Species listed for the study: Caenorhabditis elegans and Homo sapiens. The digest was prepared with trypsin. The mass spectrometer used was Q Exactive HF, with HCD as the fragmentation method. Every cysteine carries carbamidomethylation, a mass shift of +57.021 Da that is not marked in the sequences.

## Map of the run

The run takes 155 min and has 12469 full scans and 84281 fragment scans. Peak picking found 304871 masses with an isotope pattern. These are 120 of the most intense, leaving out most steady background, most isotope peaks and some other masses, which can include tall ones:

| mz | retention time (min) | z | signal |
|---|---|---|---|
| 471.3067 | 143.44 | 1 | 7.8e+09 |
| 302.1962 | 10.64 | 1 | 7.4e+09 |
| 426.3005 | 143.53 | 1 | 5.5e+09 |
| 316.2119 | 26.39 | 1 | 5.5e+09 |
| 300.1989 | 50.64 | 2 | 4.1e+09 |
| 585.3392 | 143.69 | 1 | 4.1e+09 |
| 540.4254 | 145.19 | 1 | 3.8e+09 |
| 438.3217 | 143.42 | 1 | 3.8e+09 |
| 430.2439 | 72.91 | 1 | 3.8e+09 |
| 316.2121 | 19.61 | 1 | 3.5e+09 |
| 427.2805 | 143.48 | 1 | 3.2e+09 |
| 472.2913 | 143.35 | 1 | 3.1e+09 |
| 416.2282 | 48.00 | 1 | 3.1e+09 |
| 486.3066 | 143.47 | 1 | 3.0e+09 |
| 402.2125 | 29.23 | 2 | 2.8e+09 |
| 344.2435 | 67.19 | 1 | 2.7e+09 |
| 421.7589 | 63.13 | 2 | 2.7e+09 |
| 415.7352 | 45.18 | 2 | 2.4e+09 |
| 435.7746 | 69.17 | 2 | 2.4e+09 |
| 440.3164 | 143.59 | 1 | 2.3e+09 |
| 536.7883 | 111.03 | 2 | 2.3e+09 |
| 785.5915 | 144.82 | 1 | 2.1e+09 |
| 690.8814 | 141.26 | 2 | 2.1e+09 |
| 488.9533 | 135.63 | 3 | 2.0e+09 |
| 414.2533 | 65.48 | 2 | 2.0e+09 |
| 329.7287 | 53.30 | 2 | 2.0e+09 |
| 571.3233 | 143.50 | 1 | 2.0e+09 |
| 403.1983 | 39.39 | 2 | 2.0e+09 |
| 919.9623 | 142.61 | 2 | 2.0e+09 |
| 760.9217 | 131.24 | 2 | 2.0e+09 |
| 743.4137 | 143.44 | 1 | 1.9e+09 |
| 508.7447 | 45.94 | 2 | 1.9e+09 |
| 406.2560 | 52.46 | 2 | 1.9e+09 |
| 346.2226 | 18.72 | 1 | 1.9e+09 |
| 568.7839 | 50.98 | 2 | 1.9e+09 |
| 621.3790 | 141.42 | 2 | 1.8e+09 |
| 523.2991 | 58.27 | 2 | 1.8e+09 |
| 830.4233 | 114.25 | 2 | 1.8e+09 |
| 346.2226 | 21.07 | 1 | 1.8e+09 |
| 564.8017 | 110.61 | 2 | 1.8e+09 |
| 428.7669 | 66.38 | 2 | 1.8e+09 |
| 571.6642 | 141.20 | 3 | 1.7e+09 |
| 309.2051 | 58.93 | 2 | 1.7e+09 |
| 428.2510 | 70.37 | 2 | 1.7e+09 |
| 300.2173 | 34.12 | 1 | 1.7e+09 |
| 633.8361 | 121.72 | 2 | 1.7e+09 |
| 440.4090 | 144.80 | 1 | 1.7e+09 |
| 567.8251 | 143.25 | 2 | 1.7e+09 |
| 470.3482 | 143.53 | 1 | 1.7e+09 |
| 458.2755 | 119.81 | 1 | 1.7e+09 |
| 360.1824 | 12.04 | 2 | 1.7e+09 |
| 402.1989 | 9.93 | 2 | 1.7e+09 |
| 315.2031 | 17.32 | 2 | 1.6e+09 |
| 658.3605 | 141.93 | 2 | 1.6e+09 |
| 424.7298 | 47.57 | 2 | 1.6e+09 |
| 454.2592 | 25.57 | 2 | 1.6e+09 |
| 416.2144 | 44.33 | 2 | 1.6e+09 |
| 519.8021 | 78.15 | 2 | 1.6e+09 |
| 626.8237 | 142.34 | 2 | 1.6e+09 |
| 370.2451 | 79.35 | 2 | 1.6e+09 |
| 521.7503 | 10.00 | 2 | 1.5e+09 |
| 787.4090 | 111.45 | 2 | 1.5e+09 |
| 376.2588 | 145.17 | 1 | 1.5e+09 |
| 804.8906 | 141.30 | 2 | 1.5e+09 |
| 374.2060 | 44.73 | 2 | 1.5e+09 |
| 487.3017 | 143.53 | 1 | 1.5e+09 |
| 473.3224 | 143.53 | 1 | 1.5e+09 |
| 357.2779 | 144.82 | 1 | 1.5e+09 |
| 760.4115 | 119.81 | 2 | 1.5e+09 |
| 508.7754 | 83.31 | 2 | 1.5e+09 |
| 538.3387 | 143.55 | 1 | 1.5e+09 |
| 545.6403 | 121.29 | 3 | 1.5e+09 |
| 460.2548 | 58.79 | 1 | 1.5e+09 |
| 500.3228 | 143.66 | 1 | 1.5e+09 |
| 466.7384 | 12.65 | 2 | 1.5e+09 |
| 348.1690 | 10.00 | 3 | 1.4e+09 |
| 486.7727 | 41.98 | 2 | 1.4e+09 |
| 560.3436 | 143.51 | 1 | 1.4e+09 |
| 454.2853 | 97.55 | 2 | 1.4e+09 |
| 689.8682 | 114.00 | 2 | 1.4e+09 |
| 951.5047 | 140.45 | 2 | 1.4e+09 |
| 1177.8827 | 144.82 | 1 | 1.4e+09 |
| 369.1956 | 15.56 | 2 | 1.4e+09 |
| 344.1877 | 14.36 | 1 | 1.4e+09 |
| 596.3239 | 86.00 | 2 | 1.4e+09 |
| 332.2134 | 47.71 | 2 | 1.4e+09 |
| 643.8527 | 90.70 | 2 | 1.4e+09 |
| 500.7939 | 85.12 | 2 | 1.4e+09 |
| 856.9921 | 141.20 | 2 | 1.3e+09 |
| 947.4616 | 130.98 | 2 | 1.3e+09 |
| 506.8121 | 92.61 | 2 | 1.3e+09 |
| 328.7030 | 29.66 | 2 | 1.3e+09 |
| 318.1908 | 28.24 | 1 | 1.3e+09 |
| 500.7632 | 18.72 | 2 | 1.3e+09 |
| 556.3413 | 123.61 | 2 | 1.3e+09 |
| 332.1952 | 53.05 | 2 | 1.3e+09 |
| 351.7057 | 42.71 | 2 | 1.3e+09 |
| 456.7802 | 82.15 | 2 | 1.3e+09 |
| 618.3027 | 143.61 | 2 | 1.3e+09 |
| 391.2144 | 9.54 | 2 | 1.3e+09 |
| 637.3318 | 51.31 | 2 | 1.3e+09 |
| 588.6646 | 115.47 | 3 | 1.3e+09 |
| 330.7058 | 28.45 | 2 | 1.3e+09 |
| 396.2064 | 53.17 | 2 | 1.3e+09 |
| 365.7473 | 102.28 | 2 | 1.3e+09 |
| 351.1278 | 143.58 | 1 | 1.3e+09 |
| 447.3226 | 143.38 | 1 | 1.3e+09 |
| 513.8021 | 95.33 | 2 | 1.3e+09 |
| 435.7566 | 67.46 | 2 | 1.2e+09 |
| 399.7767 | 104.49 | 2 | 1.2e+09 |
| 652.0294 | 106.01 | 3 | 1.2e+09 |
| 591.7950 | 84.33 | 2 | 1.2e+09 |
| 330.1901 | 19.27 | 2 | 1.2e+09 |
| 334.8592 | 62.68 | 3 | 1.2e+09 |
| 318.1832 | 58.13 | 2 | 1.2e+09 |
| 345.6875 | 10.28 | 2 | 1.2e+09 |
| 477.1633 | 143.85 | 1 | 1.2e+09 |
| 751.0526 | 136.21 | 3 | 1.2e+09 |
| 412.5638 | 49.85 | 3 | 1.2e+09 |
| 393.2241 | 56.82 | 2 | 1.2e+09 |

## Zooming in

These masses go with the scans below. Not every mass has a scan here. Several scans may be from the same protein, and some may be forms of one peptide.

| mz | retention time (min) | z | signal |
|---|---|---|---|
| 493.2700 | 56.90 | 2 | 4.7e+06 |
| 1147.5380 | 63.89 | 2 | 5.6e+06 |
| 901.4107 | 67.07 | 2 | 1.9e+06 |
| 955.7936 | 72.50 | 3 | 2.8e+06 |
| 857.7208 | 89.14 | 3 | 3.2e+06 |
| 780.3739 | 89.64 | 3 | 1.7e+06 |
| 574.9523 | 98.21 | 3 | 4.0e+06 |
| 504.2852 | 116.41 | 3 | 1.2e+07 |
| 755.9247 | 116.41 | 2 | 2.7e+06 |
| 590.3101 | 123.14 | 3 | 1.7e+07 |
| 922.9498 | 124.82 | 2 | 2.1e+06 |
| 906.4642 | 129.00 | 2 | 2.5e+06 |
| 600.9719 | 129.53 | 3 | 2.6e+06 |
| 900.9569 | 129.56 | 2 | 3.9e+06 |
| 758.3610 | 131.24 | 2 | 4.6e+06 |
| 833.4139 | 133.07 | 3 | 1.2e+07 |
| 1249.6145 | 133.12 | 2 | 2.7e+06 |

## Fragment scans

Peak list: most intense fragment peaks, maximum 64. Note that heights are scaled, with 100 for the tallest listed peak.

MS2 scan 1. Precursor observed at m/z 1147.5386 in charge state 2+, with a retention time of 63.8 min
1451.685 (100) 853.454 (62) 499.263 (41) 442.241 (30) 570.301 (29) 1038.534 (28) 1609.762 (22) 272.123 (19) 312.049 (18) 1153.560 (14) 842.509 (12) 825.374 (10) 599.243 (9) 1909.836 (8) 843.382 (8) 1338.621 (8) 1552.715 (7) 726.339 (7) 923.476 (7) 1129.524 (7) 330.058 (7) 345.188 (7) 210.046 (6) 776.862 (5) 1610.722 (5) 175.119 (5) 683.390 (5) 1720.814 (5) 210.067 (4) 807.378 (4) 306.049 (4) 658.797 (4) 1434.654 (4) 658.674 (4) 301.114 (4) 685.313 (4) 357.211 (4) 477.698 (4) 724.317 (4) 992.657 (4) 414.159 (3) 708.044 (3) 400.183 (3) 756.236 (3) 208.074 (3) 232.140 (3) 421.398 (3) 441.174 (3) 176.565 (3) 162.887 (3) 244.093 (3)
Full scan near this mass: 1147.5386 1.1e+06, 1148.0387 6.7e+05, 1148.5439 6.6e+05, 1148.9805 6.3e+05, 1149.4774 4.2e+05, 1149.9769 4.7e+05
Candidates: {"VGDIGDQGTP(ox)GQDGQP(ox)GLAGPP(ox)GR": "75%"}
Peaks accounted for: {"175.119": "y1", "232.140": "y2", "244.093": "internal DQ", "272.123": "b3", "301.114": "internal GDQ", "345.188": "y3", "400.183": "internal QGTP(ox)", "414.159": "internal P(ox)GQD", "442.241": "y4", "499.263": "y5", "570.301": "y6", "599.243": "internal P(ox)GQDGQ", "683.390": "y7", "685.313": "b7", "724.317": "b8-H2O", "726.339": "y15++", "776.862": "y16++", "825.374": "b9-H2O", "843.382": "b9", "853.454": "y9", "1038.534": "y11", "1153.560": "y12", "1338.621": "y14", "1434.654": "y15-NH3", "1451.685": "y15", "1552.715": "y16", "1609.762": "y17", "1909.836": "y20"}

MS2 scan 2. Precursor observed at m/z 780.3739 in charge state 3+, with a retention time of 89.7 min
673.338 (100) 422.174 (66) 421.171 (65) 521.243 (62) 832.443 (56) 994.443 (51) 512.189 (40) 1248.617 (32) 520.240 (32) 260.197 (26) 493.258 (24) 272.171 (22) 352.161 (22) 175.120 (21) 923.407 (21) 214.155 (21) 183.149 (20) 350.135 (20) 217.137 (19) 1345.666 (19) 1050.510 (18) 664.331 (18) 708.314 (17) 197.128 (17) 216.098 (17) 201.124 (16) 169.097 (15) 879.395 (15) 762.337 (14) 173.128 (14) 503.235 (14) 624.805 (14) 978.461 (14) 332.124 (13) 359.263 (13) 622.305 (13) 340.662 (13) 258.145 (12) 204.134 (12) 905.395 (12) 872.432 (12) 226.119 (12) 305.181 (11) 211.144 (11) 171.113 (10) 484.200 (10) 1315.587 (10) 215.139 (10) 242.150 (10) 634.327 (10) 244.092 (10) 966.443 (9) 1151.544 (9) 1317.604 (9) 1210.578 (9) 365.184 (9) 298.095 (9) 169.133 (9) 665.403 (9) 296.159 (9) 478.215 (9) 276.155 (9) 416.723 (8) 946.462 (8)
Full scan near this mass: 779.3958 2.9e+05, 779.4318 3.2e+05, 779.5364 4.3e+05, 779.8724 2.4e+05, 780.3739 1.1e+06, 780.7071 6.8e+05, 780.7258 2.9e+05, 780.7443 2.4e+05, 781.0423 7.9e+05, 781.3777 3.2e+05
Candidates: {"DVHCPVSQAPPTSMPIESTTGK": "99%"}
Peaks accounted for: {"169.097": "internal AP", "169.133": "internal PV-CO", "183.149": "internal PI-CO", "197.128": "internal PV", "204.134": "y2", "211.144": "internal PI", "216.098": "internal SQ", "296.159": "internal PPT", "298.095": "internal HC", "305.181": "y3", "352.161": "b3", "416.723": "y8++", "484.200": "a4", "493.258": "y5", "512.189": "b4", "622.305": "y6", "624.805": "y12++", "664.331": "y13-H2O++", "673.338": "y13++", "708.314": "b6", "832.443": "y8", "905.395": "b8-H2O", "923.407": "b8", "946.462": "y9-NH3", "966.443": "a9", "994.443": "b9", "1050.510": "y10", "1151.544": "y11", "1248.617": "y12", "1345.666": "y13"}

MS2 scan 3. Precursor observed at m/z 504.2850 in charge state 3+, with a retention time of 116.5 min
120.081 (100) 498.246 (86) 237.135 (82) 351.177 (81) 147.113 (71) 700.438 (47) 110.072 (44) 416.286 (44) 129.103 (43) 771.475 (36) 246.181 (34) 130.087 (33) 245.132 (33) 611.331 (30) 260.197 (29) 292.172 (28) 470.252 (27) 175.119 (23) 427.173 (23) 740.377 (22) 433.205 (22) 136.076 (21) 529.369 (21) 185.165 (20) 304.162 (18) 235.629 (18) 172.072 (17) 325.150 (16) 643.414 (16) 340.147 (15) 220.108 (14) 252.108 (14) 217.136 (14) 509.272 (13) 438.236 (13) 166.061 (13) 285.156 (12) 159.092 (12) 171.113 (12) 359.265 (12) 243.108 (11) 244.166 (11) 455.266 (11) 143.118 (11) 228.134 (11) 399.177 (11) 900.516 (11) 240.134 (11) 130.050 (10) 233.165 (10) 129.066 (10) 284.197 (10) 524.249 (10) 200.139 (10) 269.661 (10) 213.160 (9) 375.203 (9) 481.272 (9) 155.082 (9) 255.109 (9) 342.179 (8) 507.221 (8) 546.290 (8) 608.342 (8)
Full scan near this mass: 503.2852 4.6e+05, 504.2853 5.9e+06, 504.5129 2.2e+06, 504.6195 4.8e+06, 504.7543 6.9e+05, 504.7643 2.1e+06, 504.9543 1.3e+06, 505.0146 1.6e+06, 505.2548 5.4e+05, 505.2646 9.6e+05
Candidates: {"VHNFLEAGNLGLVK": "99%"}
Peaks accounted for: {"110.072": "imm. H", "120.081": "imm. F", "129.066": "internal AG", "129.103": "y1-H2O", "130.087": "y1-NH3", "143.118": "internal LG-CO", "147.113": "y1", "171.113": "internal LG", "172.072": "internal GN", "185.165": "internal LV-CO", "200.139": "internal NL-CO", "213.160": "internal LV", "228.134": "internal NL", "237.135": "b2", "243.108": "internal AGN", "246.181": "y2", "252.108": "internal HN", "284.197": "internal LGL", "285.156": "internal GNL", "342.179": "internal GNLG", "351.177": "b3", "359.265": "y3", "375.203": "internal NFL", "399.177": "internal HNF", "416.286": "y4", "470.252": "a4", "498.246": "b4", "529.369": "y5", "611.331": "b5", "643.414": "y6", "700.438": "y7", "740.377": "b6", "771.475": "y8", "900.516": "y9"}

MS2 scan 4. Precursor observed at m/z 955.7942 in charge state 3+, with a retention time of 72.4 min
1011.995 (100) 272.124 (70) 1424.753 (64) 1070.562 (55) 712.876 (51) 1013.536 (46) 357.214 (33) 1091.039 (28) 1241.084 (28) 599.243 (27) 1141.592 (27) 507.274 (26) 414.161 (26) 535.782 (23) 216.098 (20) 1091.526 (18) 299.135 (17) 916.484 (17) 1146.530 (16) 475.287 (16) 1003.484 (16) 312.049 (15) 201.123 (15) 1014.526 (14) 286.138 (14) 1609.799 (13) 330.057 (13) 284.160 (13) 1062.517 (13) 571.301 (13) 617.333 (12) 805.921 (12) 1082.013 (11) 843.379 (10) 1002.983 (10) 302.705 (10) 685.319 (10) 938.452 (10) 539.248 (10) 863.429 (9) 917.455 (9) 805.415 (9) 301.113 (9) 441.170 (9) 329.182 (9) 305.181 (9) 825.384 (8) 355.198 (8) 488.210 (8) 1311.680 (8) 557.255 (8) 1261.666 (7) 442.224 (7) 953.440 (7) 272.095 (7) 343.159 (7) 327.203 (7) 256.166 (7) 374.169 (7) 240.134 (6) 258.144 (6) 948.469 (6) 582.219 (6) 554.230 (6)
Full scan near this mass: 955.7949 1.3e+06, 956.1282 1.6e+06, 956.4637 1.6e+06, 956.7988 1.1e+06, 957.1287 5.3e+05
Candidates: {"VGDIGDQGTP(ox)GQDGQP(ox)GLAGPP(ox)GRDGLTGK": "70%"}
Peaks accounted for: {"201.123": "y4-NH3++", "272.124": "b3", "284.160": "internal P(ox)GL", "286.138": "internal GDI", "299.135": "internal P(ox)GQ", "301.113": "internal GDQ", "305.181": "y3", "329.182": "internal GLTG", "343.159": "internal GDIG", "355.198": "internal P(ox)GLA", "414.161": "internal P(ox)GQD", "442.224": "b5", "475.287": "y5", "507.274": "y10++", "535.782": "y11++", "539.248": "b6-H2O", "557.255": "b6", "571.301": "y12++", "599.243": "internal P(ox)GQDGQ", "685.319": "b7", "712.876": "y15++", "805.415": "y17++", "805.921": "y17++ isotope", "825.384": "b9-H2O", "843.379": "b9", "916.484": "y9", "1002.983": "y21-H2O++", "1003.484": "y21-NH3++", "1011.995": "y21++", "1013.536": "y10", "1062.517": "y22++", "1070.562": "y11", "1082.013": "y23-H2O++", "1091.039": "y23++", "1141.592": "y12", "1146.530": "y24-NH3++", "1241.084": "y26++", "1424.753": "y15"}

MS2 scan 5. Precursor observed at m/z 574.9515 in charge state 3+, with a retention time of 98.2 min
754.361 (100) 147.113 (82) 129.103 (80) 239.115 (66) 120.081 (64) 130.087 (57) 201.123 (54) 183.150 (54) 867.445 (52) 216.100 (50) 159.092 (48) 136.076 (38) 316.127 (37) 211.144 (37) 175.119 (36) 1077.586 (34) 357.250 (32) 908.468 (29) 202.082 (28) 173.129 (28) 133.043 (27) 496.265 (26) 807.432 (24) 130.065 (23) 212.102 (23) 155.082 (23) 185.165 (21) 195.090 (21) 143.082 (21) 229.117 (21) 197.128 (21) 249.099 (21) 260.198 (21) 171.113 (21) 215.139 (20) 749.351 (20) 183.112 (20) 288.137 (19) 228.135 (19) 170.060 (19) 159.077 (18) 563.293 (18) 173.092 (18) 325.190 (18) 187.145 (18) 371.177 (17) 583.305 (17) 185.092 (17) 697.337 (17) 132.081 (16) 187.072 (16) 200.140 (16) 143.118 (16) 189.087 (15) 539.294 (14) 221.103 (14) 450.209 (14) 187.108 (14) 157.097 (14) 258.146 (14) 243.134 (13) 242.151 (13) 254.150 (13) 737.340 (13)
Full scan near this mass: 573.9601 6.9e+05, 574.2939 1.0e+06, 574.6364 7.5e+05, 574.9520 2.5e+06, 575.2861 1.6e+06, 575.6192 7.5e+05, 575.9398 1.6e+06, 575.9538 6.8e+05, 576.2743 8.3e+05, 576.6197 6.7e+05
Candidates: {"WEVACPLIGNSPHSR": "99%"}
Peaks accounted for: {"133.043": "imm. C(cam)", "159.092": "imm. W", "175.119": "y1", "288.137": "a2", "316.127": "b2", "371.177": "internal CPL", "496.265": "y4", "539.294": "y10++", "583.305": "y5", "697.337": "y6", "737.340": "y7-NH3", "754.361": "y7", "867.445": "y8", "1077.586": "y10"}

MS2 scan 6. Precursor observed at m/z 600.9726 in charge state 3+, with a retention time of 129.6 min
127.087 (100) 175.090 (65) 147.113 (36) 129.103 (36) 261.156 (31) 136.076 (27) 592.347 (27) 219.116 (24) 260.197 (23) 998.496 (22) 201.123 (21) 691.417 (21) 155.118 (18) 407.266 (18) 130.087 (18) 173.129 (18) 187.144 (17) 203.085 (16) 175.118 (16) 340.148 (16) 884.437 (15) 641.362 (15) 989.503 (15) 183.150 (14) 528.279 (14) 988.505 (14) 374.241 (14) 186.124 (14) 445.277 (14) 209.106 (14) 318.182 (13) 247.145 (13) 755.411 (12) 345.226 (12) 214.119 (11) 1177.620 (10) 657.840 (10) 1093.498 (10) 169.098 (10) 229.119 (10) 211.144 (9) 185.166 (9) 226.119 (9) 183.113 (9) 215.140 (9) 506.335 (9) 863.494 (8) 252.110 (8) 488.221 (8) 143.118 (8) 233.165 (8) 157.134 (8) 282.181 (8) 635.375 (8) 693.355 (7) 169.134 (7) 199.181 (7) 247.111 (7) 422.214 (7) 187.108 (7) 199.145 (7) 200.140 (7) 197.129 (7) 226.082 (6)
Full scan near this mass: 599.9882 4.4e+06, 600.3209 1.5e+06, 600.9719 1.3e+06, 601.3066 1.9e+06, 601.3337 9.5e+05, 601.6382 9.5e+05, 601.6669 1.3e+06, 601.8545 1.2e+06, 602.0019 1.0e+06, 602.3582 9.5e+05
Candidates: {"AMNVAHNAEDLEVFLK": "99%"}
Peaks accounted for: {"129.103": "y1-H2O", "130.087": "y1-NH3", "147.113": "y1", "175.090": "a2", "203.085": "b2", "260.197": "y2", "407.266": "y3", "422.214": "internal NVAH", "506.335": "y4", "635.375": "y5", "657.840": "y11++", "693.355": "y12++", "863.494": "y7", "1177.620": "y10"}

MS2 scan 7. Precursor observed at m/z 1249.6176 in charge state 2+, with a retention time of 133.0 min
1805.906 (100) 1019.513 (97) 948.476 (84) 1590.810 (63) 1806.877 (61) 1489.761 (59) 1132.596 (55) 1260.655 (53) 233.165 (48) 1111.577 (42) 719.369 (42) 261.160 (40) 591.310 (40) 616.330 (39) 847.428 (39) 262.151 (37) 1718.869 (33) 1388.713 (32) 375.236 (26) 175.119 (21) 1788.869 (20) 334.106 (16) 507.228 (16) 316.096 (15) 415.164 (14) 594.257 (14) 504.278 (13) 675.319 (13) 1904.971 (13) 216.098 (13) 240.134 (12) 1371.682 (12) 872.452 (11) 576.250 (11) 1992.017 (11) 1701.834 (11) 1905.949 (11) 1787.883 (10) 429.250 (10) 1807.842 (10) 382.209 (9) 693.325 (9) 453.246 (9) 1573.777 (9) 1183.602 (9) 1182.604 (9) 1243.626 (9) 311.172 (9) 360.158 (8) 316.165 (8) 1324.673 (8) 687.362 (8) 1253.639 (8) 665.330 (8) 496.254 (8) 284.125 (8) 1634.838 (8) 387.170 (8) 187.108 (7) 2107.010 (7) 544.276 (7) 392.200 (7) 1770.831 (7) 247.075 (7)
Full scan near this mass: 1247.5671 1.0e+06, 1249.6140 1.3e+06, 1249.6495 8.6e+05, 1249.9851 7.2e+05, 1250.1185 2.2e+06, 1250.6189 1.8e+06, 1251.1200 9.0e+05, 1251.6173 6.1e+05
Candidates: {"FIMDSVSQTTQQLATQQSEISR": "99%"}
Peaks accounted for: {"175.119": "y1", "187.108": "internal SV", "216.098": "internal SQ", "233.165": "a2", "247.075": "internal MD", "261.160": "b2", "262.151": "y2", "316.096": "internal MDS-H2O", "334.106": "internal MDS", "360.158": "internal IMD", "375.236": "y3", "392.200": "b3", "504.278": "y4", "507.228": "b4", "576.250": "b5-H2O", "591.310": "y5", "594.257": "b5", "665.330": "a6", "675.319": "b6-H2O", "693.325": "b6", "719.369": "y6", "847.428": "y7", "948.476": "y8", "1019.513": "y9", "1132.596": "y10", "1243.626": "y11-NH3", "1260.655": "y11", "1371.682": "y12-NH3", "1388.713": "y12", "1489.761": "y13", "1573.777": "y14-NH3", "1590.810": "y14", "1701.834": "y15-NH3", "1718.869": "y15", "1787.883": "y16-H2O", "1788.869": "y16-NH3", "1805.906": "y16", "1904.971": "y17", "1992.017": "y18"}

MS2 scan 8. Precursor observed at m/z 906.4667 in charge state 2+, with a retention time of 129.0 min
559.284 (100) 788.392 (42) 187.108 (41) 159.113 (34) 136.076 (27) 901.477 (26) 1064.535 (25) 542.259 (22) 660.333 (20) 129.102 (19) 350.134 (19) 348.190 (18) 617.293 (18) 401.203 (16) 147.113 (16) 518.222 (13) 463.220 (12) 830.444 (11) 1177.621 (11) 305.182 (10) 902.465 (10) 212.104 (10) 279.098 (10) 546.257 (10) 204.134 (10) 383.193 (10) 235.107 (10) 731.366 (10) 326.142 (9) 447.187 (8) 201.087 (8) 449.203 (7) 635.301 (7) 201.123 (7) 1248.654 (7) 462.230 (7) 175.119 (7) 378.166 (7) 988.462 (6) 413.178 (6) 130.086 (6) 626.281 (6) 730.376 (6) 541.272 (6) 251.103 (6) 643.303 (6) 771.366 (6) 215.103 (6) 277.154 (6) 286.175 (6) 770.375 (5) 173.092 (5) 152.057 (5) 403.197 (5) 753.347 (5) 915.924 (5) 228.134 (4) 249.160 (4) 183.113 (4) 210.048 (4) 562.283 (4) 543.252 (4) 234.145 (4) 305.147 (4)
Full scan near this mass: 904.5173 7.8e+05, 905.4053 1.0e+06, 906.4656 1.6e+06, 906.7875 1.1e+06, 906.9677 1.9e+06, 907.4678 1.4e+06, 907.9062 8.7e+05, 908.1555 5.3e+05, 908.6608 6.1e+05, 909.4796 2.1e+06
Candidates: {"SVVDYALYIGATPNNSK": "99%"}
Peaks accounted for: {"129.102": "y1-H2O", "130.086": "y1-NH3", "136.076": "imm. Y", "147.113": "y1", "159.113": "a2", "173.092": "internal AT", "187.108": "b2", "212.104": "internal PN", "215.103": "internal VD", "234.145": "y2", "235.107": "internal YA", "249.160": "internal LY-CO", "251.103": "internal DY-CO", "277.154": "internal LY", "279.098": "internal DY", "286.175": "b3", "348.190": "y3", "350.134": "internal DYA", "378.166": "internal VDY", "383.193": "b4-H2O", "401.203": "b4", "413.178": "internal PNNS", "449.203": "internal VDYA", "462.230": "y4", "463.220": "internal DYAL", "541.272": "y5-H2O", "542.259": "y5-NH3", "546.257": "b5-H2O", "559.284": "y5", "617.293": "b6-H2O", "635.301": "b6", "643.303": "y6-NH3", "660.333": "y6", "730.376": "b7-H2O", "731.366": "y7", "770.375": "y8-H2O", "771.366": "y8-NH3", "788.392": "y8", "901.477": "y9", "1064.535": "y10", "1177.621": "y11", "1248.654": "y12"}

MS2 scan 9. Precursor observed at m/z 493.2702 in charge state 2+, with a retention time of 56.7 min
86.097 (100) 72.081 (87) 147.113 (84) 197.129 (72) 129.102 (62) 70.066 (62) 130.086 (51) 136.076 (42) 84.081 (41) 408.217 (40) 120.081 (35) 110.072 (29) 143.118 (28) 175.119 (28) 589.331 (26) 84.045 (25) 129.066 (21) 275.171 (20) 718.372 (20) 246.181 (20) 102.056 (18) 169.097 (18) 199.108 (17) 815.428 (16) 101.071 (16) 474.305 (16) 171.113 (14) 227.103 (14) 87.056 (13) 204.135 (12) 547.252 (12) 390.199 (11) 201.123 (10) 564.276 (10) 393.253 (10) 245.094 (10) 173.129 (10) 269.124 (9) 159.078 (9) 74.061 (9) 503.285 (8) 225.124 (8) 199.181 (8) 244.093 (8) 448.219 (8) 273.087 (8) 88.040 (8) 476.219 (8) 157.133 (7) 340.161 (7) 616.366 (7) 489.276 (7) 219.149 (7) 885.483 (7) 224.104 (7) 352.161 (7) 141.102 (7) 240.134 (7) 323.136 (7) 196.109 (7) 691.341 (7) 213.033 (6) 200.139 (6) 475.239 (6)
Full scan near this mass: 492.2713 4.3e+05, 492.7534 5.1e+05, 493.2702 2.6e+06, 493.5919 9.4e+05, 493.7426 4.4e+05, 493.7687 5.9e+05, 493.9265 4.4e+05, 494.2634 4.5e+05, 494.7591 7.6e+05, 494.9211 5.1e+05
Candidates: {"VAPEDISVR": "99%"}
Peaks accounted for: {"70.066": "imm. P", "72.081": "imm. V", "84.045": "imm. E-H2O", "86.097": "imm. L/I", "88.040": "imm. D", "102.056": "imm. E", "143.118": "a2", "171.113": "b2", "175.119": "y1", "408.217": "y7++", "474.305": "y4", "589.331": "y5", "718.372": "y6", "815.428": "y7"}

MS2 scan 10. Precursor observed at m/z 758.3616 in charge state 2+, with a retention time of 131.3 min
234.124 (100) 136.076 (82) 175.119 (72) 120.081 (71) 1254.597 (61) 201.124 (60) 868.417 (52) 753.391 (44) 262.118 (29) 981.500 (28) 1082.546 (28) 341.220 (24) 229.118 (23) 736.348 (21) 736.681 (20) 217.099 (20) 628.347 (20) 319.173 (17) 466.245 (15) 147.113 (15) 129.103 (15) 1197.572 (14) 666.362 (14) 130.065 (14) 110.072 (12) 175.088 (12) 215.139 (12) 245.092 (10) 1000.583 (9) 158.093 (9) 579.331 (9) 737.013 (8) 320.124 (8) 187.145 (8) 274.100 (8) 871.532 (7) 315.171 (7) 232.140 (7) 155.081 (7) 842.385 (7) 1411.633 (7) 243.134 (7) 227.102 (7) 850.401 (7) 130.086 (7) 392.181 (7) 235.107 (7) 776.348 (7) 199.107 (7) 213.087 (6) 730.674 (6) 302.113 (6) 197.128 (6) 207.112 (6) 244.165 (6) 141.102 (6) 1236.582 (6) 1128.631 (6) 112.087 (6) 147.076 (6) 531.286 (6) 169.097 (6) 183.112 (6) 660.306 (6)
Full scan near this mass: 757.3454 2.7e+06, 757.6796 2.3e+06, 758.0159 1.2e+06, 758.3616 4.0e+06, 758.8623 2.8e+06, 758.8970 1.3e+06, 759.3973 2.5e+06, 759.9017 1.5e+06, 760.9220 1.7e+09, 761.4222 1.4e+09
Candidates: {"NFGDTLDSSLFSGR": "99%"}
Peaks accounted for: {"112.087": "imm. R-NH3", "120.081": "imm. F", "158.093": "y1-NH3", "175.119": "y1", "183.112": "internal SL-H2O", "187.145": "internal TL-CO", "197.128": "internal TL-H2O", "201.124": "internal SL", "207.112": "internal FS-CO", "215.139": "internal TL", "217.099": "internal FS-H2O", "229.118": "internal LD", "232.140": "y2", "234.124": "a2", "235.107": "internal FS", "245.092": "b2-NH3", "262.118": "b2", "302.113": "b3-NH3", "319.173": "y3", "320.124": "internal FGD", "466.245": "y4", "579.331": "y5", "666.362": "y6", "753.391": "y7", "850.401": "y8-H2O", "868.417": "y8", "981.500": "y9", "1082.546": "y10", "1197.572": "y11", "1236.582": "y12-H2O", "1254.597": "y12"}

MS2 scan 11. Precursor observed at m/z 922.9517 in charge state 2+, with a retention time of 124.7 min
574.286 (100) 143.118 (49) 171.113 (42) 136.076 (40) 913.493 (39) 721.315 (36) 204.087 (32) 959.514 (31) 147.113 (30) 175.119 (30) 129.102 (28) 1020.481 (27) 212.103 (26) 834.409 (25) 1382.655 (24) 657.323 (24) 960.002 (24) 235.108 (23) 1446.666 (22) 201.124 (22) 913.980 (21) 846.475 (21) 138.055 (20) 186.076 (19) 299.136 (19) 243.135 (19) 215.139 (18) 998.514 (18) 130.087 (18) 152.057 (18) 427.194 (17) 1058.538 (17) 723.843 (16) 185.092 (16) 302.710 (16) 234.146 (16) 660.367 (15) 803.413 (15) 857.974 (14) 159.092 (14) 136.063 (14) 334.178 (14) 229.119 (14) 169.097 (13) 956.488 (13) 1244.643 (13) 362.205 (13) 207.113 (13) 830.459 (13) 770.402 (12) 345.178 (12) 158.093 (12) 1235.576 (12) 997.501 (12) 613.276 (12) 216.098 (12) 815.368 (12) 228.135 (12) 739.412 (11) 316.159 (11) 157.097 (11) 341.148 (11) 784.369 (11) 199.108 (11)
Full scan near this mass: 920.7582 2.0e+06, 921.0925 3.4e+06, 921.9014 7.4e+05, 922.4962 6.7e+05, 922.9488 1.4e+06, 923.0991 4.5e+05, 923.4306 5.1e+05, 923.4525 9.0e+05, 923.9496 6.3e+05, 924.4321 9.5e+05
Candidates: {"GLLDPNSQWIM(ox)PDQSK": "99%"}
Peaks accounted for: {"129.102": "y1-H2O", "130.087": "y1-NH3", "143.118": "a2", "147.113": "y1", "159.092": "imm. W", "171.113": "b2", "234.146": "y2", "299.136": "internal PNS", "341.148": "internal PDQ", "345.178": "y3-NH3", "362.205": "y3", "427.194": "internal PNSQ", "574.286": "y5", "613.276": "internal PNSQW", "657.323": "y6-CH4SO", "721.315": "y6", "723.843": "y12++", "770.402": "y7-CH4SO", "834.409": "y7", "956.488": "y8-CH4SO", "1020.481": "y8", "1235.576": "y10", "1446.666": "y12"}

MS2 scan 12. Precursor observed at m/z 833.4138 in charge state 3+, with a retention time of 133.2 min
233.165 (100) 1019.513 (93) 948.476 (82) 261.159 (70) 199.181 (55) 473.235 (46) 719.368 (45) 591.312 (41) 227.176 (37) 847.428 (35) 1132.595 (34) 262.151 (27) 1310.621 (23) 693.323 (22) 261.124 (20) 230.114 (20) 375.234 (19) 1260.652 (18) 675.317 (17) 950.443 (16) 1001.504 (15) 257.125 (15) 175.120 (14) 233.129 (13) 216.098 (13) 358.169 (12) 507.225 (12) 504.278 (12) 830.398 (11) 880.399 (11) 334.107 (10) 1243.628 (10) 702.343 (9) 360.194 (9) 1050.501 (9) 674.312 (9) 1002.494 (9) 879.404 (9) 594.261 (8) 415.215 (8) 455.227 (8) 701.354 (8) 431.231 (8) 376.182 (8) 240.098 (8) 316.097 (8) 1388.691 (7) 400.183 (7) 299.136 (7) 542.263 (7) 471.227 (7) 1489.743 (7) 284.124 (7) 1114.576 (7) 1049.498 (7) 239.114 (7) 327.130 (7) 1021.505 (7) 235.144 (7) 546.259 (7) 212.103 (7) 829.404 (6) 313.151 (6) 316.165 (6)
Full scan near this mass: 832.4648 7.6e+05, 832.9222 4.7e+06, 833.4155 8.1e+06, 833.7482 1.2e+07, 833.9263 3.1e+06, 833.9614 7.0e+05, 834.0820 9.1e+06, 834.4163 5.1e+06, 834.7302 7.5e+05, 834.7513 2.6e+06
Same neutral mass as scan 7, at another charge and at about the same time. The peaks in common include scan 7's y5, y6, y7, y8, y9, y10, y11 and y13.
Candidates: {"FIMDSVSQTTQQLATQQSEISR": "99%"}
Peaks accounted for: {"175.120": "y1", "212.103": "internal QT-H2O", "216.098": "internal SQ", "230.114": "internal QT", "233.165": "a2", "257.125": "internal QQ", "261.159": "b2", "262.151": "y2", "316.097": "internal MDS-H2O", "334.107": "internal MDS", "360.194": "y6++", "375.234": "y3", "415.215": "y7-H2O++", "504.278": "y4", "507.225": "b4", "591.312": "y5", "594.261": "b5", "675.317": "b6-H2O", "693.323": "b6", "701.354": "y6-H2O", "702.343": "y6-NH3", "719.368": "y6", "829.404": "y7-H2O", "830.398": "y7-NH3", "847.428": "y7", "948.476": "y8", "1001.504": "y9-H2O", "1002.494": "y9-NH3", "1019.513": "y9", "1114.576": "y10-H2O", "1132.595": "y10", "1243.628": "y11-NH3", "1260.652": "y11", "1489.743": "y13"}

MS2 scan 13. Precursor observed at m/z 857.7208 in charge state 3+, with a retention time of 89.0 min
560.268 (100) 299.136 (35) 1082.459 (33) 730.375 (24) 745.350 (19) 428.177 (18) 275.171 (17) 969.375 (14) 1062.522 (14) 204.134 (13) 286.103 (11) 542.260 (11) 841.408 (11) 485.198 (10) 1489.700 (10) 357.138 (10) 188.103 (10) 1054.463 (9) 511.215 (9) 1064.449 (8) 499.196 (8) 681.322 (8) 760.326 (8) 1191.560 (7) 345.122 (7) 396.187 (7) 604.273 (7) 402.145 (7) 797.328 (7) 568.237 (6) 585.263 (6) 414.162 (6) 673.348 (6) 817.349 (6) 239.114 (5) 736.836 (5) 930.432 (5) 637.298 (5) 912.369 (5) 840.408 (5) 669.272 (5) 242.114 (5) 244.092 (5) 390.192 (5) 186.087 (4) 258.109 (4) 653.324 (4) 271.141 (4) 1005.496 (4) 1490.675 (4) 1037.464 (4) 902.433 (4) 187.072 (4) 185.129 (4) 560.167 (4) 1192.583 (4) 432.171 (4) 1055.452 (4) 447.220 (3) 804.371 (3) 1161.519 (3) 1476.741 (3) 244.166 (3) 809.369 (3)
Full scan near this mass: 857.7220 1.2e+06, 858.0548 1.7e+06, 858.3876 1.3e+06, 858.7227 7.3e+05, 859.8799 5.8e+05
Candidates: {"CP(ox)AGPP(ox)GQDGLP(ox)GQEGFQGLP(ox)GDAGK": "70%"}
Peaks accounted for: {"186.087": "internal GQ", "187.072": "internal EG", "204.134": "y2", "242.114": "internal P(ox)AG", "244.092": "internal QD", "258.109": "internal QE", "275.171": "y3", "286.103": "internal P(ox)GD", "299.136": "internal P(ox)GQ", "345.122": "b3", "357.138": "internal P(ox)GDA", "390.192": "y4", "396.187": "internal PP(ox)GQ", "402.145": "b4", "414.162": "internal P(ox)GQD", "428.177": "internal P(ox)GQE", "447.220": "y5", "485.198": "internal P(ox)GQEG", "499.196": "b5", "511.215": "internal PP(ox)GQD", "542.260": "y6-H2O", "560.268": "y6", "568.237": "internal PP(ox)GQDG", "669.272": "b7", "673.348": "y7", "730.375": "y8", "736.836": "y15-NH3++", "745.350": "y15++", "797.328": "b8", "804.371": "y25+++", "841.408": "y9-NH3", "969.375": "b10", "1005.496": "y10", "1054.463": "a11", "1062.522": "y11", "1064.449": "b11-H2O", "1082.459": "b11", "1191.560": "y12", "1489.700": "y15"}

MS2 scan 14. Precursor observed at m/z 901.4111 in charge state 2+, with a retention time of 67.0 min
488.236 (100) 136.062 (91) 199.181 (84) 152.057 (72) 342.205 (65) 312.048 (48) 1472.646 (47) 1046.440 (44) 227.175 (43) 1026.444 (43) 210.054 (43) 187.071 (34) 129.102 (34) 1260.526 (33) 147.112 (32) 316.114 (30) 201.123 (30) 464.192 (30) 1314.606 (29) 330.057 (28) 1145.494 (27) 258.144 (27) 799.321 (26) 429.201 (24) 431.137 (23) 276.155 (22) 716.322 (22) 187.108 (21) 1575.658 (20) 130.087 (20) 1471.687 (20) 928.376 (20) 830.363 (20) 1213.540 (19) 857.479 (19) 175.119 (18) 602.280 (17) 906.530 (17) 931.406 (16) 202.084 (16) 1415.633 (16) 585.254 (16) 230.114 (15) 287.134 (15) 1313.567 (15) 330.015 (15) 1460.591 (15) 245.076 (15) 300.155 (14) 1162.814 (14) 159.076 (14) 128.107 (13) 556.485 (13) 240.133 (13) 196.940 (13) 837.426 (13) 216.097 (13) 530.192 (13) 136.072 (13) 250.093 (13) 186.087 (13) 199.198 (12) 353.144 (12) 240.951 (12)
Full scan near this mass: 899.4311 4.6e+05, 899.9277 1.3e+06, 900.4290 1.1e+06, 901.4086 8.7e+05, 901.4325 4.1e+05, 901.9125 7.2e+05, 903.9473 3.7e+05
Candidates: {"LLDAEDVDTNNNPDEK": "99%"}
Peaks accounted for: {"129.102": "y1-H2O", "130.087": "y1-NH3", "147.112": "y1", "199.181": "a2", "227.175": "b2", "258.144": "y2-H2O", "276.155": "y2", "300.155": "internal LDA", "316.114": "internal DAE", "342.205": "b3", "429.201": "internal LDAE", "488.236": "y4", "585.254": "y5-NH3", "602.280": "y5", "716.322": "y6", "830.363": "y7", "931.406": "y8", "1046.440": "y9", "1145.494": "y10", "1260.526": "y11", "1314.606": "b12", "1460.591": "y13", "1575.658": "y14"}

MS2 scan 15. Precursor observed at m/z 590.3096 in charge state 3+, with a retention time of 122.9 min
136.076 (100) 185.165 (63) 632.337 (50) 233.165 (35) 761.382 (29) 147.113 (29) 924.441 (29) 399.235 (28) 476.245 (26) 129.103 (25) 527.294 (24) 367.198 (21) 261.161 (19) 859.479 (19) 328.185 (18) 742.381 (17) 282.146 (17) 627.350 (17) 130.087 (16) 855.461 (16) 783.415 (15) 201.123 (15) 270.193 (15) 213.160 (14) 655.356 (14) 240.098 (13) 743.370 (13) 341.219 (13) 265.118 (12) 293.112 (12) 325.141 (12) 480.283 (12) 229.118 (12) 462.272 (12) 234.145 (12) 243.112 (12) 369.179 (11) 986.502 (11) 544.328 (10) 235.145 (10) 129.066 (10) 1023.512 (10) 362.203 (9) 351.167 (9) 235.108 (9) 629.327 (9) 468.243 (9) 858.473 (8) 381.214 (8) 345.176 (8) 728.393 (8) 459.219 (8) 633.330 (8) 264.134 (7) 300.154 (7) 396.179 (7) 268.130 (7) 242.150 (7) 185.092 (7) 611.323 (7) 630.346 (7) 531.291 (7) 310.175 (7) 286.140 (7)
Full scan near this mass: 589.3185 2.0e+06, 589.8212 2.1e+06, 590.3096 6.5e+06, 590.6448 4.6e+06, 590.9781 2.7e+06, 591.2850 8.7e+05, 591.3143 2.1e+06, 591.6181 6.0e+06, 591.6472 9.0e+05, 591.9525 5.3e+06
Candidates: {"RLEQQQMLDFIGYK": "99%"}
Peaks accounted for: {"129.103": "y1-H2O", "130.087": "y1-NH3", "136.076": "imm. Y", "147.113": "y1", "270.193": "b2", "310.175": "y2", "367.198": "y3", "399.235": "b3", "462.272": "y4-H2O", "480.283": "y4", "527.294": "b4", "627.350": "y5", "655.356": "b5", "742.381": "y6", "783.415": "b6", "855.461": "y7", "986.502": "y8"}

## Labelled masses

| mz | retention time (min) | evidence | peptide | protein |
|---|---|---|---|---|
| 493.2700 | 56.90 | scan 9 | VAPEDISVR | VAB-10A protein (G5EEC3) |
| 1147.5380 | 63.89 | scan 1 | VGDIGDQGTP(ox)GQDGQP(ox)GLAGPP(ox)GR (uncertain) | dpy-5, if the peptide is right |
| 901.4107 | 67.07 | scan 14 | LLDAEDVDTNNNPDEK | a variant or close relative of VAB-10A protein (G5EEC3) |
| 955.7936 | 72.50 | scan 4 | VGDIGDQGTP(ox)GQDGQP(ox)GLAGPP(ox)GRDGLTGK (uncertain) | dpy-5, if the peptide is right |
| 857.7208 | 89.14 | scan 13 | CP(ox)AGPP(ox)GQDGLP(ox)GQEGFQGLP(ox)GDAGK (uncertain) | dpy-5, if the peptide is right |
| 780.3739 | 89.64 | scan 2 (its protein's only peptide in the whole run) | DVHCPVSQAPPTSMPIESTTGK | Uncharacterized protein (Q0WKU4) (rests on one peptide) |
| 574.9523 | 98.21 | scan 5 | WEVACPLIGNSPHSR | gldc-1 |
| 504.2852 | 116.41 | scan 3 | VHNFLEAGNLGLVK | VAB-10A protein (G5EEC3) |
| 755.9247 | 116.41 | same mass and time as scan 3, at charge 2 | VHNFLEAGNLGLVK | VAB-10A protein (G5EEC3) |
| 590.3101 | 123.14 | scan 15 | RLEQQQMLDFIGYK | gldc-1 |
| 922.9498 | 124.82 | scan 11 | GLLDPNSQWIM(ox)PDQSK | VAB-10A protein (G5EEC3) |
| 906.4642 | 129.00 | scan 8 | SVVDYALYIGATPNNSK | pyr-1 |
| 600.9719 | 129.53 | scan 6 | AMNVAHNAEDLEVFLK | pyr-1 |
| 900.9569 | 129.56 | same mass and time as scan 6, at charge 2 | AMNVAHNAEDLEVFLK | pyr-1 |
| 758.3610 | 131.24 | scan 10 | NFGDTLDSSLFSGR | VAB-10A protein (G5EEC3) |
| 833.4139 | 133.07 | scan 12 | FIMDSVSQTTQQLATQQSEISR | prx-14 |
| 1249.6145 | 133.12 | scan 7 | FIMDSVSQTTQQLATQQSEISR | prx-14 |

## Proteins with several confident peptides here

- Scans 3, 9, 10, 11 and 14: 5 peptides of VAB-10A protein (G5EEC3) or of its close relatives.
- Scans 5 and 15: 2 peptides of Glycine cleavage system P protein (gldc-1, Q21962). These scans cover residues 39-52 and 478-492 of its 979 residues.
- Scans 6 and 8: 2 peptides of Multifunctional protein pyr-1 (pyr-1, Q18990). These scans cover residues 1099-1114 and 1539-1555 of its 2198 residues.